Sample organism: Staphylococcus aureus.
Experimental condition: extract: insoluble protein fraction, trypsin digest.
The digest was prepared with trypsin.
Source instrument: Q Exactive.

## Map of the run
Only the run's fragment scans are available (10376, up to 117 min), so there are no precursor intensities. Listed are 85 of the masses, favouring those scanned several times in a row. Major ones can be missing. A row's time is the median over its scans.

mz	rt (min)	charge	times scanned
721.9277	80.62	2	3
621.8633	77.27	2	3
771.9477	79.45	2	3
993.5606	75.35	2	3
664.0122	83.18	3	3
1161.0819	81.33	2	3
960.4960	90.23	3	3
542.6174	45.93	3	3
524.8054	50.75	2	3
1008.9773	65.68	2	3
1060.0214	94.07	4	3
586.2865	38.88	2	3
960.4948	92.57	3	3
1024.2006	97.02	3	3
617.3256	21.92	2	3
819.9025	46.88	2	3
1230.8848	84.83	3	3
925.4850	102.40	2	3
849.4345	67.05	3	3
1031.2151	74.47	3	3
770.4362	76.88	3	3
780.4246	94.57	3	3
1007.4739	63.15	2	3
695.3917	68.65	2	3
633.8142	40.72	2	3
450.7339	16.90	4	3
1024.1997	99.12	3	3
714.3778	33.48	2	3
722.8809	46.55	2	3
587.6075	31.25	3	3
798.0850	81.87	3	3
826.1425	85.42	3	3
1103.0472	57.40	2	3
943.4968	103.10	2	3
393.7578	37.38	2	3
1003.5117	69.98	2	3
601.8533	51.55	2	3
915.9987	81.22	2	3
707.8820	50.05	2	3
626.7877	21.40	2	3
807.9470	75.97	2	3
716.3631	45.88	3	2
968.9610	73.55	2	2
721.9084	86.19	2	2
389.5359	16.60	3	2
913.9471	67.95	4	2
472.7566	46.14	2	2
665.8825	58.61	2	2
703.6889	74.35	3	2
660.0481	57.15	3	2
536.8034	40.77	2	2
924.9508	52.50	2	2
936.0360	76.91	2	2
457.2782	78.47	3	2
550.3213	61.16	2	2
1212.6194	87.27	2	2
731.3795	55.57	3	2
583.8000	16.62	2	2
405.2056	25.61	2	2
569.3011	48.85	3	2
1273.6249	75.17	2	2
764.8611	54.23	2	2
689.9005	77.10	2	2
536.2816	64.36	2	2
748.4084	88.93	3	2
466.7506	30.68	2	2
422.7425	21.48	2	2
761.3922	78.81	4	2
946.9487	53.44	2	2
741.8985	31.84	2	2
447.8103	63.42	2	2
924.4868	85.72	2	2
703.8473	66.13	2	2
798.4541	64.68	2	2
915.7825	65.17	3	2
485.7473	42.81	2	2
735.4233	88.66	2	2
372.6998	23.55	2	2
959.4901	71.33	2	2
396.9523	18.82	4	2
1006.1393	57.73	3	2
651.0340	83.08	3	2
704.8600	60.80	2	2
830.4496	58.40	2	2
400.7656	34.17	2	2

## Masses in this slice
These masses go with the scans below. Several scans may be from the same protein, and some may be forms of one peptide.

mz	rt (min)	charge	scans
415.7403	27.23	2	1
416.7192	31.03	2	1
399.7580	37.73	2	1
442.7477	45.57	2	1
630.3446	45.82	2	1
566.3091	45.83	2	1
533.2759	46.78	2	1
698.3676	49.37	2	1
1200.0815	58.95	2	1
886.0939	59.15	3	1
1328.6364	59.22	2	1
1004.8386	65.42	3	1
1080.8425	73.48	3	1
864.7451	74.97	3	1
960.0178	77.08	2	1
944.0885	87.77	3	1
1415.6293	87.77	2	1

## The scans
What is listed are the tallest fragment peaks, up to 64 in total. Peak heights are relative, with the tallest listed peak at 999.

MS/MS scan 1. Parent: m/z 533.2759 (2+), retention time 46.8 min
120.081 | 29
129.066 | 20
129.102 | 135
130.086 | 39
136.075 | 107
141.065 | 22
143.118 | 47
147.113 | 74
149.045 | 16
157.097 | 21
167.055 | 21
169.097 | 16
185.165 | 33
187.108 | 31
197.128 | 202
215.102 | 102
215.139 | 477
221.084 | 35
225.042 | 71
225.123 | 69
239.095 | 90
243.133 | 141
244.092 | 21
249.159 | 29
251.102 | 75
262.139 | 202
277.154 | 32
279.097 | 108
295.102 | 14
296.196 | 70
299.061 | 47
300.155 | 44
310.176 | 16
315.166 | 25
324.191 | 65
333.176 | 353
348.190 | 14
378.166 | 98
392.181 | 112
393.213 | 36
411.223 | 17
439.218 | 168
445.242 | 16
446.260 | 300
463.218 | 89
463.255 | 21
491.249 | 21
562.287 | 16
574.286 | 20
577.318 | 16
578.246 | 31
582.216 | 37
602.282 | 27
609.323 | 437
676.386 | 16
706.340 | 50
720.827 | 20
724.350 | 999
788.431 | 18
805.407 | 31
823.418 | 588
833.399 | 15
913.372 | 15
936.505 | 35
Interpreted peaks: y1+ 147.113, y2+ 262.139, y3+ 333.176, y4+ 446.260, y5+ 609.323, y6+ 724.350, y7+ 823.418, y8+ 936.505, b2+ 243.133, y1-H2O+ 129.102, y1-NH3+ 130.086, y3-H2O+ 315.166, y6-H2O+ 706.340, y7-H2O+ 805.407, b2-H2O+ 225.123, b3-H2O+ 324.191, b4-H2O+ 439.218, b5-H2O+ 602.282, a2+ 215.139, internal-VD-CO 187.108, internal-VD 215.102, internal-YL-CO 249.159, internal-DY-CO 251.102, internal-YL 277.154, internal-DY 279.097, internal-LAD 300.155, internal-YLA 348.190, internal-VDY 378.166, internal-DYL 392.181, internal-DYLA 463.218, internal-LVDY 491.249, imm. Y 136.075
Putative peptide: ELVDYLADK [0.99]
Protein: Glucose-6-phosphate isomerase (pgi, P64194)

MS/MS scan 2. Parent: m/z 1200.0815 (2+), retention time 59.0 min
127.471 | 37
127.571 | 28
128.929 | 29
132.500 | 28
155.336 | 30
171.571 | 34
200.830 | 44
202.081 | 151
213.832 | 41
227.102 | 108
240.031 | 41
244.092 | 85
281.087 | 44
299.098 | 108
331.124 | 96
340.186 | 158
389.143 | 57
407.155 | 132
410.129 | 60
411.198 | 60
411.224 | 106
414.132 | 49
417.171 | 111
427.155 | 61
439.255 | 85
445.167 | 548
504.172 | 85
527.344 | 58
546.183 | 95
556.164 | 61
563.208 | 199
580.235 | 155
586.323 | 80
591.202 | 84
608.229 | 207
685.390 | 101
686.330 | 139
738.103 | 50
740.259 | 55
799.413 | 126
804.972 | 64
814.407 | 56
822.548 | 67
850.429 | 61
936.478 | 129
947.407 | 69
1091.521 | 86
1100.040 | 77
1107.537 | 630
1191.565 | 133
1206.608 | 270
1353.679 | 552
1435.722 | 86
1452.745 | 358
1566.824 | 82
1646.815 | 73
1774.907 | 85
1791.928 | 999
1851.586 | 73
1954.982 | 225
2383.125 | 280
Interpreted peaks: y3+ 411.224, y6+ 686.330, y7+ 799.413, y8+ 936.478, y10+ 1107.537, y11+ 1206.608, y12+ 1353.679, y13+ 1452.745, y16+ 1791.928, y17+ 1954.982, b2+ 202.081, b4+ 445.167, b5+ 608.229, b8+ 947.407, y13-NH3+ 1435.722, y16-NH3+ 1774.907, b3-NH3+ 299.098, b4-H2O+ 427.155, b5-NH3+ 591.202, a4+ 417.171, a5+ 580.235, parent-NH3++ 1191.565, internal-PE 227.102, internal-NE 244.092, internal-SNE 331.124, internal-PEI 340.186, internal-NEY-H2O 389.143, internal-NEY 407.155, internal-PEIV 439.255, internal-PEIVF 586.323, internal-PEIVFV 685.390
Putative peptide: NSNEYPEIVFVGNHLSSTYTK [0.99]
Protein: Glucose-6-phosphate isomerase (pgi, P64194)

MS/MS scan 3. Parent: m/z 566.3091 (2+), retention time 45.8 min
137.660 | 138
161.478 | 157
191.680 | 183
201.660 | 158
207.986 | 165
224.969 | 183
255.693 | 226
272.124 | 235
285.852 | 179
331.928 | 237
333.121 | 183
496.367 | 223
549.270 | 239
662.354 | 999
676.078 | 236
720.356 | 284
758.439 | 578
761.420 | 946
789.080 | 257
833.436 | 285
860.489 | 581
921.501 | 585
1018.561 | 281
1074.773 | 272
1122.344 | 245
Interpreted peaks: y5+ 549.270, y6+ 662.354, y7+ 761.420, y8+ 860.489, b3+ 272.124
Putative peptide: AAEVVLEAAMK [0.90]
Protein: Aldehyde-alcohol dehydrogenase (adhE, A0A811I4C6)

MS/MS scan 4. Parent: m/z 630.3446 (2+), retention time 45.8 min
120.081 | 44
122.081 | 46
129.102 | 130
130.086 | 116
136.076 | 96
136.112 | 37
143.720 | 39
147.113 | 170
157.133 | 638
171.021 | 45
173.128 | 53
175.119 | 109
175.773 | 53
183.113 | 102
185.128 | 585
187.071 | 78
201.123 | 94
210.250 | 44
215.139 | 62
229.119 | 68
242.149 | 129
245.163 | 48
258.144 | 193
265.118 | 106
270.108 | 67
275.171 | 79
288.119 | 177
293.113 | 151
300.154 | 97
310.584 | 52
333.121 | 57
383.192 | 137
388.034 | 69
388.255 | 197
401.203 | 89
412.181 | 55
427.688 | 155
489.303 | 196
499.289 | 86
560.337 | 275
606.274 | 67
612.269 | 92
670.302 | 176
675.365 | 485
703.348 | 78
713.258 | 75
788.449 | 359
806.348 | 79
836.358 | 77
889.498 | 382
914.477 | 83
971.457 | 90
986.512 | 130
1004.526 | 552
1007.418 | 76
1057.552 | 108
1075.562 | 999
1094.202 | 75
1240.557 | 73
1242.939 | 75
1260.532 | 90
Interpreted peaks: y1+ 147.113, y2+ 275.171, y3+ 388.255, y4+ 489.303, y5+ 560.337, y6+ 675.365, y7+ 788.449, y8+ 889.498, y9+ 1004.526, y10+ 1075.562, b2+ 185.128, y1-H2O+ 129.102, y1-NH3+ 130.086, y2-NH3+ 258.144, y9-H2O+ 986.512, y10-H2O+ 1057.552, a2+ 157.133, internal-AD 187.071, internal-LD-CO 201.123, internal-TL 215.139, internal-LD 229.119, internal-IQ 242.149, internal-ADT-H2O 270.108, internal-ADT 288.119, internal-LAD 300.154, internal-LADT 401.203
Putative peptide: ALADTLDATIQK [0.99]
Protein: Probable cell wall amidase LytH (lytH, O32421)

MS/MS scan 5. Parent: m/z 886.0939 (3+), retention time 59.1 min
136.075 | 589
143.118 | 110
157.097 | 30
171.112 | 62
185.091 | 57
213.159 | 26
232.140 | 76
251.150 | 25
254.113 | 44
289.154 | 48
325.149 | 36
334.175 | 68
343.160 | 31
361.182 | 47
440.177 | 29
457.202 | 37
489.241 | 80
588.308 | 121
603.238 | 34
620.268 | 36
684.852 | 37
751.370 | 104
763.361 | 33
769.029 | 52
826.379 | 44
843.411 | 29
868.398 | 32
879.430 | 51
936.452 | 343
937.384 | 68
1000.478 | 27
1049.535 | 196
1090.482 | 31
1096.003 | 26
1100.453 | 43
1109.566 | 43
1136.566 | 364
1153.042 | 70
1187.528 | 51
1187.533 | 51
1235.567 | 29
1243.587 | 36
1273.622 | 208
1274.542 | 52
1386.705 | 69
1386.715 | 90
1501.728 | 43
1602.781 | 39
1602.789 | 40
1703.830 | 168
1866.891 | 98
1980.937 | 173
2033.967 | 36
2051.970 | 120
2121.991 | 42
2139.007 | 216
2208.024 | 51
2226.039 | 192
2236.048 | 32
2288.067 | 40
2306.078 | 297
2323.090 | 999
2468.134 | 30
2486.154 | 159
Interpreted peaks: y2+ 232.140, y3+ 361.182, y4+ 489.241, y5+ 588.308, y6+ 751.370, y7+ 879.430, y8+ 936.452, y9+ 1049.535, y10+ 1136.566, y11+ 1273.622, y12+ 1386.715, y13+ 1501.728, y14+ 1602.789, y15+ 1703.830, y16+ 1866.891, y17+ 1980.937, y18+ 2051.970, y19+ 2139.007, y20+ 2226.039, y21+ 2323.090, y22+ 2486.154, y22++ 1243.587, b2+ 171.112, b3+ 334.175, y12-H2O++ 684.852, y15-H2O++ 843.411, y18-H2O+ 2033.967, y19-NH3+ 2121.991, y20-H2O+ 2208.024, y21-NH3+ 2306.078, y21-H2O++ 1153.042, y22-H2O+ 2468.134, a2+ 143.118, internal-PS-CO 157.097, internal-PS 185.091, internal-LH 251.150, internal-PSSA 343.160, internal-PSSAN 457.202, internal-PSSANY 620.268, imm. Y 136.075
Putative peptide: GIYPSSANYTTDLHSLGQYVQEGR [0.99]
Protein: Glucose-6-phosphate isomerase (pgi, P64194)

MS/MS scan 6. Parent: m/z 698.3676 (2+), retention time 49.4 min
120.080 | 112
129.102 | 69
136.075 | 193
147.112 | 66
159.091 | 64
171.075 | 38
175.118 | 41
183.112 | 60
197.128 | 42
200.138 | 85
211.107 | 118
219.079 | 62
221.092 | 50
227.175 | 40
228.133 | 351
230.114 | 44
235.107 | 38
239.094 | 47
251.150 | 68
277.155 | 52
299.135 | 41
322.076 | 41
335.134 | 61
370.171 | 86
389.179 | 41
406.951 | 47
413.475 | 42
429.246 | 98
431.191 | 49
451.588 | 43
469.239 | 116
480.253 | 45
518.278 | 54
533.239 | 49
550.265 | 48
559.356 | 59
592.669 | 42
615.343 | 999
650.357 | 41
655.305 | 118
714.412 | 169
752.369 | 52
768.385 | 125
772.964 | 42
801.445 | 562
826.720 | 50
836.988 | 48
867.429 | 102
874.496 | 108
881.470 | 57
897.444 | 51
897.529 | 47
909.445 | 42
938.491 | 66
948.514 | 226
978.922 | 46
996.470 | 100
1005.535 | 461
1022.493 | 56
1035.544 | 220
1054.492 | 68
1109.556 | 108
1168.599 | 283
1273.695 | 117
Interpreted peaks: y1+ 147.112, y6+ 615.343, y7+ 714.412, y8+ 801.445, y9+ 948.514, y10+ 1005.535, y11+ 1168.599, b2+ 228.133, y1-H2O+ 129.102, b2-NH3+ 211.107, b4-NH3+ 431.191, a2+ 200.138, internal-VP 197.128, internal-YG 221.092, internal-FS 235.107, internal-PNS 299.135, internal-NYG 335.134, internal-PNSA 370.171, internal-PNSAV 469.239, imm. F 120.080, imm. Y 136.075
Putative peptide: LNYGFSVPNSAVK [0.99]
Protein: Clumping factor A (clfA, A0A380DLV9)

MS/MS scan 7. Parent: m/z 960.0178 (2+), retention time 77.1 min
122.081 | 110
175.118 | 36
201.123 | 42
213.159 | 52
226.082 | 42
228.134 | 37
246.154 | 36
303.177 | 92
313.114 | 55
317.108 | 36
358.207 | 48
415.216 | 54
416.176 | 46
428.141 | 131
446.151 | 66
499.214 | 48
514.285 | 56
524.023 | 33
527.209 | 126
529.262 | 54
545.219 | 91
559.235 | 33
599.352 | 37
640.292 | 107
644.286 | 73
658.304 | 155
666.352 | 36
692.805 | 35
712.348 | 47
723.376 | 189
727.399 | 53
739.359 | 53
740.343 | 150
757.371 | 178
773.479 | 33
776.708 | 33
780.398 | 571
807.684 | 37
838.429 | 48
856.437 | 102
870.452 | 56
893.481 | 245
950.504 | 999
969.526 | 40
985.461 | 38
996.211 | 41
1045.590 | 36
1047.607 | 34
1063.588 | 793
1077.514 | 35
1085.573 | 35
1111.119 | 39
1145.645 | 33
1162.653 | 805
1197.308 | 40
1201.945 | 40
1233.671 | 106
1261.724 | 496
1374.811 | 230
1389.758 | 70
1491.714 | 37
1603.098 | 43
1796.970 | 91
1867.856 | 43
Interpreted peaks: y1+ 175.118, y2+ 246.154, y3+ 303.177, y6+ 666.352, y7+ 723.376, y8+ 780.398, y9+ 893.481, y10+ 950.504, y11+ 1063.588, y12+ 1162.653, y13+ 1261.724, y14+ 1374.811, b4+ 446.151, b5+ 545.219, b6+ 658.304, b7+ 757.371, b8+ 856.437, b9+ 969.526, b2-H2O+ 226.082, b3-H2O+ 313.114, b4-H2O+ 428.141, b5-H2O+ 527.209, b6-H2O+ 640.292, b7-H2O+ 739.359, b7-NH3+ 740.343, b8-H2O+ 838.429, internal-VL 213.159, internal-GIG 228.134, internal-NSD 317.108, internal-SDVL 415.216, internal-NSDV 416.176
Putative peptide: ENSDVLVVIGIGGSYLGAR [0.99]
Protein: Glucose-6-phosphate isomerase (pgi, P64194)

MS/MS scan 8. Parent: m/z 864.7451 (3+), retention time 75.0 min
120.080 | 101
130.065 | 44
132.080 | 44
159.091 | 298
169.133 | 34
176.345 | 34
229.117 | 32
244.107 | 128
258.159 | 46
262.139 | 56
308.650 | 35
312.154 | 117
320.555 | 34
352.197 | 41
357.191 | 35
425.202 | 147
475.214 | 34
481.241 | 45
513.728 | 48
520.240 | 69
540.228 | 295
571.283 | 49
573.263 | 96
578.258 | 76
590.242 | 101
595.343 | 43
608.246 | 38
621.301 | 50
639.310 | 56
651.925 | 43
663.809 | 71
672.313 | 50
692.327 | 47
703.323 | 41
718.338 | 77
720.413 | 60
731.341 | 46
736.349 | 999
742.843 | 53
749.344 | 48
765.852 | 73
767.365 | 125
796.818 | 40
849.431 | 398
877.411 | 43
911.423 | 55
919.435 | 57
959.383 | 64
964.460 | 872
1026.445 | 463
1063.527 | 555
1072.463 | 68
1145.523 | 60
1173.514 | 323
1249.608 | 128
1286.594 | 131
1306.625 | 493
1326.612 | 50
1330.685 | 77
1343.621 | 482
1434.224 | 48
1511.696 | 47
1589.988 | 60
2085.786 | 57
Interpreted peaks: y2+ 262.139, y3+ 425.202, y4+ 540.228, y6+ 736.349, y7+ 849.431, y8+ 964.460, y9+ 1063.527, y10+ 1249.608, y11+ 1306.625, b3+ 352.197, b4+ 481.241, b6+ 639.310, b8+ 767.365, b10+ 911.423, b11+ 1026.445, b11++ 513.728, b12+ 1173.514, b13+ 1286.594, b14+ 1343.621, b14++ 672.313, y6-H2O+ 718.338, b6-H2O+ 621.301, b12-H2O++ 578.258, b15-H2O+ 1511.696, a12+ 1145.523, internal-DL 229.117, internal-GW 244.107, internal-PVD 312.154, internal-LGW 357.191, internal-PVDY 475.214, internal-PVDYD 590.242, imm. F 120.080, imm. W 159.091
Putative peptide: TIHEGTGAGSDFLGWVDLPVDYDK [0.99]
Protein: Glucose-6-phosphate isomerase (pgi, P64194)

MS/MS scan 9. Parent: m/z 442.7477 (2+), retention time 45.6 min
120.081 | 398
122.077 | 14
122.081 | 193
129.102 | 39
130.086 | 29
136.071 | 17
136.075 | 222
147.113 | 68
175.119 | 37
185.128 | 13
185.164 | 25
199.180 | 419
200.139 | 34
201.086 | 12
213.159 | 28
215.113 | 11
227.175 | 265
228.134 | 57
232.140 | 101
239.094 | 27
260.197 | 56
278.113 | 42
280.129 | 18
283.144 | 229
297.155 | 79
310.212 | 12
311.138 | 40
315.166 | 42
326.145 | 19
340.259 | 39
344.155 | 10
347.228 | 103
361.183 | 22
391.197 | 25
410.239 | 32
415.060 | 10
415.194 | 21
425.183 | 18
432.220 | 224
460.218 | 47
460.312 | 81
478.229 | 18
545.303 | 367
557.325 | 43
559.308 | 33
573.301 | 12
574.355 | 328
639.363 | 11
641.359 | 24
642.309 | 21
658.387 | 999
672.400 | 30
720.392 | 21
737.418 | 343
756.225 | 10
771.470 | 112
Interpreted peaks: y1+ 147.113, y2+ 260.197, y3+ 347.228, y4+ 460.312, y5+ 574.355, y6+ 737.418, b2+ 311.138, b3+ 425.183, y1-H2O+ 129.102, y1-NH3+ 130.086, y5-NH3+ 557.325, y6-NH3+ 720.392, a2+ 283.144, internal-NLS-H2O 297.155, internal-NLS 315.166, internal-YNL 391.197, internal-YNLS 478.229, imm. F 120.081, imm. Y 136.075
Putative peptide: FYNLSIK [0.99]
Protein: Clumping factor A (clfA, A0A380DLV9)

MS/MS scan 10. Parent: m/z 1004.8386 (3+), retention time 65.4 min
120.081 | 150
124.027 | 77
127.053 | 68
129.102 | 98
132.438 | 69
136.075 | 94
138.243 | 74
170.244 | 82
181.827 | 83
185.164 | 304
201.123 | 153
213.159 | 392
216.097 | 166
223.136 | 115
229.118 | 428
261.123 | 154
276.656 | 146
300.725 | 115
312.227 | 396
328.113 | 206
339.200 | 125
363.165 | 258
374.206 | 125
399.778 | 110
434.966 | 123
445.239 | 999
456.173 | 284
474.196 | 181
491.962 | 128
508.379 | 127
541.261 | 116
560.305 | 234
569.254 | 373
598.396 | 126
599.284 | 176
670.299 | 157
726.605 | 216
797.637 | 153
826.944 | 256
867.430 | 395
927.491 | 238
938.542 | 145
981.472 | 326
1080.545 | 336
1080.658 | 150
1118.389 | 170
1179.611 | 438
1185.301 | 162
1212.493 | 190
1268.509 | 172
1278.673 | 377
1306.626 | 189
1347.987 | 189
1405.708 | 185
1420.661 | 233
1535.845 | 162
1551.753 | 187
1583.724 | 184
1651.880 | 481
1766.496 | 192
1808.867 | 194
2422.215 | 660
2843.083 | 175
Interpreted peaks: y4+ 445.239, y8+ 867.430, y9+ 981.472, y10+ 1080.545, y11+ 1179.611, y12+ 1278.673, y15+ 1651.880, y17++ 927.491, y22+ 2422.215, b2+ 229.118, y1-H2O+ 129.102, a2+ 201.123, internal-IVV 312.227, internal-PDD 328.113, internal-FNT 363.165, internal-PYI 374.206, internal-PDDQ 456.173, internal-PDDQI 569.254, internal-PDDQIT 670.299, imm. F 120.081, imm. Y 136.075
Putative peptide: VEFNTPDDQITTPYIVVVNGHIDPNSK [0.90]
Protein: Clumping factor A (clfA, A0A380DLV9)

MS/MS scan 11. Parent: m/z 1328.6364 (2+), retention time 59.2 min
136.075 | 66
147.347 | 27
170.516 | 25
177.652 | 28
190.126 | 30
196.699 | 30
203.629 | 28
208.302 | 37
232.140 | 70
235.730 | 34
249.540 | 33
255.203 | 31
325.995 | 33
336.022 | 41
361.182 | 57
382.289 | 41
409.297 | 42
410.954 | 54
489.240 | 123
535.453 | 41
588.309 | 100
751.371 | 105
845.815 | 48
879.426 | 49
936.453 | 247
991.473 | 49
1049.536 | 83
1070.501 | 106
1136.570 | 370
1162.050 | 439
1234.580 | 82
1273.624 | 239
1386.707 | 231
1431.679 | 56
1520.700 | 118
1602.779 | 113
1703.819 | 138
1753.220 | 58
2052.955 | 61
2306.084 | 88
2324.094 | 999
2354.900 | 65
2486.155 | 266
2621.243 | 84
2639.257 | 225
Same neutral mass as scan 5, in a different charge state and at about the same time. Shared peaks include that scan's y8+, y9+, y10+, y11+, y12+, y14+, y15+ and y22+.
Interpreted peaks: y2+ 232.140, y3+ 361.182, y4+ 489.240, y5+ 588.309, y6+ 751.371, y7+ 879.426, y8+ 936.453, y9+ 1049.536, y10+ 1136.570, y11+ 1273.624, y12+ 1386.707, y14+ 1602.779, y15+ 1703.819, y21++ 1162.050, y22+ 2486.155, b14+ 1520.700, y22-H2O++ 1234.580, imm. Y 136.075
Putative peptide: GIYPSSANYTTDLHSLGQYVQEGR [0.99]
Protein: Glucose-6-phosphate isomerase (pgi, P64194)

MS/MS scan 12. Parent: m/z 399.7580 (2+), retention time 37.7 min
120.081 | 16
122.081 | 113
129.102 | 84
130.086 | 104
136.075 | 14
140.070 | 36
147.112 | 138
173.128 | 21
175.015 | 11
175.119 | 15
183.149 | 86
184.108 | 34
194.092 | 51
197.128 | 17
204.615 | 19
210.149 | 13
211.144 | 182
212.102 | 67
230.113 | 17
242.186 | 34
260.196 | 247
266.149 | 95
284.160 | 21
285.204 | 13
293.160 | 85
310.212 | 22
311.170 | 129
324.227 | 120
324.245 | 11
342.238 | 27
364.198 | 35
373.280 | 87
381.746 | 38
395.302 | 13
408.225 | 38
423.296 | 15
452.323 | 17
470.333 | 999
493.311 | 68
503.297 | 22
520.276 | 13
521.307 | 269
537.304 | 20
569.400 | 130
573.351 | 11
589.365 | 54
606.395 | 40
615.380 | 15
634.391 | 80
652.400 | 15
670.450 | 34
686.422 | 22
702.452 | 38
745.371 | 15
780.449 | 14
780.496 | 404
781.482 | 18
Interpreted peaks: y1+ 147.112, y2+ 260.196, y3+ 373.280, y4+ 470.333, y5+ 569.400, y5++ 285.204, y6+ 670.450, b2+ 230.113, b6+ 652.400, y1-H2O+ 129.102, y1-NH3+ 130.086, y2-H2O+ 242.186, y4-H2O+ 452.323, b2-H2O+ 212.102, b3-H2O+ 311.170, b4-H2O+ 408.225, b5-H2O+ 521.307, b6-H2O+ 634.391, internal-PL-CO 183.149, internal-VP 197.128, internal-PL 211.144, internal-VPL 310.212, internal-PLL 324.227, internal-VPLL 423.296
Putative peptide: QTVPLLK [0.99]
Protein: nitric oxide dioxygenase (YHB, A0A0U1MVU7)

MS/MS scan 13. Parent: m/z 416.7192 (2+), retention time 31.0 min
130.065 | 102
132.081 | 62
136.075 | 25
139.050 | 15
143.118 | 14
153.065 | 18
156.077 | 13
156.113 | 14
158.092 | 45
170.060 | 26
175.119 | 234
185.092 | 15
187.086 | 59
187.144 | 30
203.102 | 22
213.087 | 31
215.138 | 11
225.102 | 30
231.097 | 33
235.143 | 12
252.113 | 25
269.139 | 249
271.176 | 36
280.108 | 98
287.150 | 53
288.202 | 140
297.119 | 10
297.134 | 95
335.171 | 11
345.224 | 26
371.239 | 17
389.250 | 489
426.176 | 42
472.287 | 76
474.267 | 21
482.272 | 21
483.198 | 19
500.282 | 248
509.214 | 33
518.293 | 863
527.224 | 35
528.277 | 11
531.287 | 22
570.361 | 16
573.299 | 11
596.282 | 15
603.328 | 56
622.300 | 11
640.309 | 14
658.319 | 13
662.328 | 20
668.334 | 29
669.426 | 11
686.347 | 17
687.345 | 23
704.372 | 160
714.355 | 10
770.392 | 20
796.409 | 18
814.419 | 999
Interpreted peaks: y1+ 175.119, y2+ 288.202, y3+ 345.224, y4+ 474.267, y5+ 531.287, b7+ 658.319, y1-NH3+ 158.092, y2-NH3+ 271.176, b6-H2O+ 527.224, b7-H2O+ 640.309
Putative peptide: MGIGEGIR [0.70]
Protein: DNA-binding helix-turn-helix protein (BN1321_240161, A0A0U1MK27), if the peptide is right

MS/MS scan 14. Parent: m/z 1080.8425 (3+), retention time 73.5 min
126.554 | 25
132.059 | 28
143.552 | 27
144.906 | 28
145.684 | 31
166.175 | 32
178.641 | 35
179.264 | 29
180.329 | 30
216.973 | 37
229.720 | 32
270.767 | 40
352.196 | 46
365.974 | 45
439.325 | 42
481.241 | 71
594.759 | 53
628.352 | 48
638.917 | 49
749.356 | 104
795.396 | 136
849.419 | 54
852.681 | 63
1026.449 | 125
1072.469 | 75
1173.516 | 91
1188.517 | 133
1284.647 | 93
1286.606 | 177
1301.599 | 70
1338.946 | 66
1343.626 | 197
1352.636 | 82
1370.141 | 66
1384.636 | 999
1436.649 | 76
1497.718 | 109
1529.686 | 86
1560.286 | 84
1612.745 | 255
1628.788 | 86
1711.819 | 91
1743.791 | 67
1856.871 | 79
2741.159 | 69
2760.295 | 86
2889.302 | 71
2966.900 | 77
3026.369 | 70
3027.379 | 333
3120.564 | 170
Relative to scan 8, this peptide measures about 648.29 Da heavier. Recurring here: scan 8's b3+, b4+, b11+, b12+, b13+ and b14+. Moved by the same mass: scan 8's y4+ to 1188.517 (y9+ here), y6+ to 1384.636 (y11+ here), y7+ to 1497.718 (y12+ here), y8+ to 1612.745 (y13+ here), y9+ to 1711.819 (y14+ here).
Interpreted peaks: y6+ 795.396, y9+ 1188.517, y9++ 594.759, y11+ 1384.636, y12+ 1497.718, y12++ 749.356, y13+ 1612.745, y14+ 1711.819, y23++ 1301.599, y25+ 2760.295, y26+ 2889.302, y27+ 3026.369, b3+ 352.196, b4+ 481.241, b11+ 1026.449, b12+ 1173.516, b13+ 1286.606, b14+ 1343.626, b15+ 1529.686, b16+ 1628.788, b17+ 1743.791, b18+ 1856.871, y26-NH3++ 1436.649
Putative peptide: TIHEGTGAGSDFLGWVDLPVDYDKEEFSR [0.99]
Protein: Glucose-6-phosphate isomerase (pgi, P64194)

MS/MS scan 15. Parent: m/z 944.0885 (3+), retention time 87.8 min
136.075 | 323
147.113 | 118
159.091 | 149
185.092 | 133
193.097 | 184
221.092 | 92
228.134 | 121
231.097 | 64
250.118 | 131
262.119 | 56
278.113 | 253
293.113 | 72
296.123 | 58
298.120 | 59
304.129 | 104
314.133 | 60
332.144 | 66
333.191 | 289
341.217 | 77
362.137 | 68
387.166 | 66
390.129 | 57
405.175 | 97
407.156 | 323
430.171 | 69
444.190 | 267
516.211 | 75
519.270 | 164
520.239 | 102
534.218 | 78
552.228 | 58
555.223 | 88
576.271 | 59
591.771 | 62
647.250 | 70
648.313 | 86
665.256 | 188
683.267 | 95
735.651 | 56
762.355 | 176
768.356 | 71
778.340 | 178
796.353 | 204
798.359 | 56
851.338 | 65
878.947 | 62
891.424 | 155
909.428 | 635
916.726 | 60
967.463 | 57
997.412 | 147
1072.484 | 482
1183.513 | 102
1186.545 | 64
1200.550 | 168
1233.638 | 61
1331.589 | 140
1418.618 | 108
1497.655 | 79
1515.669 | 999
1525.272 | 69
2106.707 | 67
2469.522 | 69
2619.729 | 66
Interpreted peaks: y1+ 147.113, y2+ 333.191, y3+ 519.270, y4+ 648.313, y5+ 762.355, y7+ 1072.484, y8+ 1200.550, y9+ 1331.589, y10+ 1418.618, y11+ 1515.669, b2+ 221.092, b5+ 552.228, b6+ 683.267, b7+ 796.353, b8+ 909.428, b10+ 1186.545, y8-NH3+ 1183.513, y8-H2O++ 591.771, y11-H2O+ 1497.655, b3-H2O+ 304.129, b4-H2O+ 405.175, b5-H2O+ 534.218, b6-H2O+ 665.256, b7-H2O+ 778.340, b8-H2O+ 891.424, a2+ 193.097, a7+ 768.356, internal-PS 185.092, internal-IN 228.134, internal-TE 231.097, internal-NY-CO 250.118, internal-FN 262.119, internal-NY 278.113, internal-YE 293.113, internal-EPS-H2O 296.123, internal-EPS 314.133, internal-TTE 332.144, internal-LIN 341.217, internal-TEM 362.137, internal-NYE 407.156, internal-NEW 430.171, internal-PSMQ 444.190, internal-INYE 520.239, imm. Y 136.075, imm. W 159.091
Putative peptide: GYTTEMLINYEPSMQYFNEWWK [0.99]
Protein: Glucose-6-phosphate isomerase (pgi, P64194)

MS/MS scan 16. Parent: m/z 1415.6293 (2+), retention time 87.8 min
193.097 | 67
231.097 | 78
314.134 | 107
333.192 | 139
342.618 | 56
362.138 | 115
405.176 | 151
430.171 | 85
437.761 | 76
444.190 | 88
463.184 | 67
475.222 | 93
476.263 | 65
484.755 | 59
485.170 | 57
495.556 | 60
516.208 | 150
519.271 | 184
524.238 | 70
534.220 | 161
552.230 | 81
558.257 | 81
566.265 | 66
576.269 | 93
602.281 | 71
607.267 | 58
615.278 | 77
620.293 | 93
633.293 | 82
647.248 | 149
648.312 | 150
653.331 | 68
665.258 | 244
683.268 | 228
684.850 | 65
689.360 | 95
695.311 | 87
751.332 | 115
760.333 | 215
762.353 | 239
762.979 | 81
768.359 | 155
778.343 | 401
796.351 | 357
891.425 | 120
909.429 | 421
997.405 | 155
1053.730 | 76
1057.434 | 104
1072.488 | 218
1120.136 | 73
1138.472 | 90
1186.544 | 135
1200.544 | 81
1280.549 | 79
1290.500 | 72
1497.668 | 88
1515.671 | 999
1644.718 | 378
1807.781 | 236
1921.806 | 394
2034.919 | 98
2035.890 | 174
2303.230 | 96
Same neutral mass as scan 15, in a different charge state and at about the same time. The peaks in common include scan 15's b10+, y2+, y3+, y4+, y5+, y7+, y8+ and y11+.
Interpreted peaks: y2+ 333.192, y3+ 519.271, y4+ 648.312, y5+ 762.353, y7+ 1072.488, y8+ 1200.544, y11+ 1515.671, y12+ 1644.718, y13+ 1807.781, y15+ 2034.919, b5+ 552.230, b6+ 683.268, b7+ 796.351, b8+ 909.429, b10+ 1186.544, y11-H2O+ 1497.668, b4-H2O+ 405.176, b5-H2O+ 534.220, b6-H2O+ 665.258, b7-H2O+ 778.343, b8-H2O+ 891.425, a2+ 193.097, a5+ 524.238, a7+ 768.359, internal-TE 231.097, internal-EPS 314.134, internal-TEM 362.138, internal-NEW 430.171, internal-PSMQ 444.190, internal-TTEM 463.184, internal-TEML 475.222
Putative peptide: GYTTEMLINYEPSMQYFNEWWK [0.99]
Protein: Glucose-6-phosphate isomerase (pgi, P64194)

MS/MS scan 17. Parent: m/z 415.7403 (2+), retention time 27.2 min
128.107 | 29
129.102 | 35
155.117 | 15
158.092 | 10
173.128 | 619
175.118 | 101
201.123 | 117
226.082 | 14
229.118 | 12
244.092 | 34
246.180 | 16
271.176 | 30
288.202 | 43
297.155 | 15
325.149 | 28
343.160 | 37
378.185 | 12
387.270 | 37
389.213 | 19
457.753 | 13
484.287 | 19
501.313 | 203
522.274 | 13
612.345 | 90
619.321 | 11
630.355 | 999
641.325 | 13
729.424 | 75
Interpreted peaks: y1+ 175.118, y2+ 288.202, y3+ 387.270, y4+ 501.313, y5+ 630.355, y6+ 729.424, b2+ 201.123, y1-NH3+ 158.092, y2-NH3+ 271.176, y4-NH3+ 484.287, y5-H2O+ 612.345, a2+ 173.128, internal-EN-H2O 226.082, internal-VE 229.118, internal-EN 244.092, internal-VEN-H2O 325.149, internal-VEN 343.160
Putative peptide: TVENVLR [0.99]
Protein: Aldehyde-alcohol dehydrogenase (adhE, A0A811I4C6)

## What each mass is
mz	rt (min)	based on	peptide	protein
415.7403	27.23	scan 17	TVENVLR	adhE
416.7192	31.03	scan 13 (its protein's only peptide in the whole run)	MGIGEGIR (uncertain)	DNA-binding helix-turn-helix protein (A0A0U1MK27), if the peptide is right (rests on one peptide)
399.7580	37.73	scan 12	QTVPLLK	YHB
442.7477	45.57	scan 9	FYNLSIK	clfA
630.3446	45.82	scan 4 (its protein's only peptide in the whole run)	ALADTLDATIQK	lytH (rests on one peptide)
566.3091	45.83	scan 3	AAEVVLEAAMK	adhE
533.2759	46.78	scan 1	ELVDYLADK	pgi
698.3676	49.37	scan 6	LNYGFSVPNSAVK	clfA
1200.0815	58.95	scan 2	NSNEYPEIVFVGNHLSSTYTK	pgi
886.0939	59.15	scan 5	GIYPSSANYTTDLHSLGQYVQEGR	pgi
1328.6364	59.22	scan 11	GIYPSSANYTTDLHSLGQYVQEGR	pgi
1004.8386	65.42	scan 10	VEFNTPDDQITTPYIVVVNGHIDPNSK	clfA
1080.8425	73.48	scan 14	TIHEGTGAGSDFLGWVDLPVDYDKEEFSR	pgi
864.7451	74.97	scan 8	TIHEGTGAGSDFLGWVDLPVDYDK	pgi
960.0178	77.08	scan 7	ENSDVLVVIGIGGSYLGAR	pgi
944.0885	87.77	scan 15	GYTTEMLINYEPSMQYFNEWWK	pgi
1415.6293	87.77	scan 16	GYTTEMLINYEPSMQYFNEWWK	pgi

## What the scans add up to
- Scans 1, 2, 5, 7, 8, 11, 14, 15 and 16: 7 peptides of Glucose-6-phosphate isomerase (pgi, P64194). These scans cover residues 33-61, 71-89, 101-130, 259-280 and 293-316 of its 443 residues.
- Scans 3 and 17: 2 peptides of Aldehyde-alcohol dehydrogenase (adhE, A0A811I4C6). These scans cover residues 161-171 and 505-511 of its 869 residues.
- Scans 6, 9 and 10: 3 peptides of Clumping factor A (clfA, A0A380DLV9). These scans cover residues 259-271, 375-381 and 474-500 of its 1031 residues.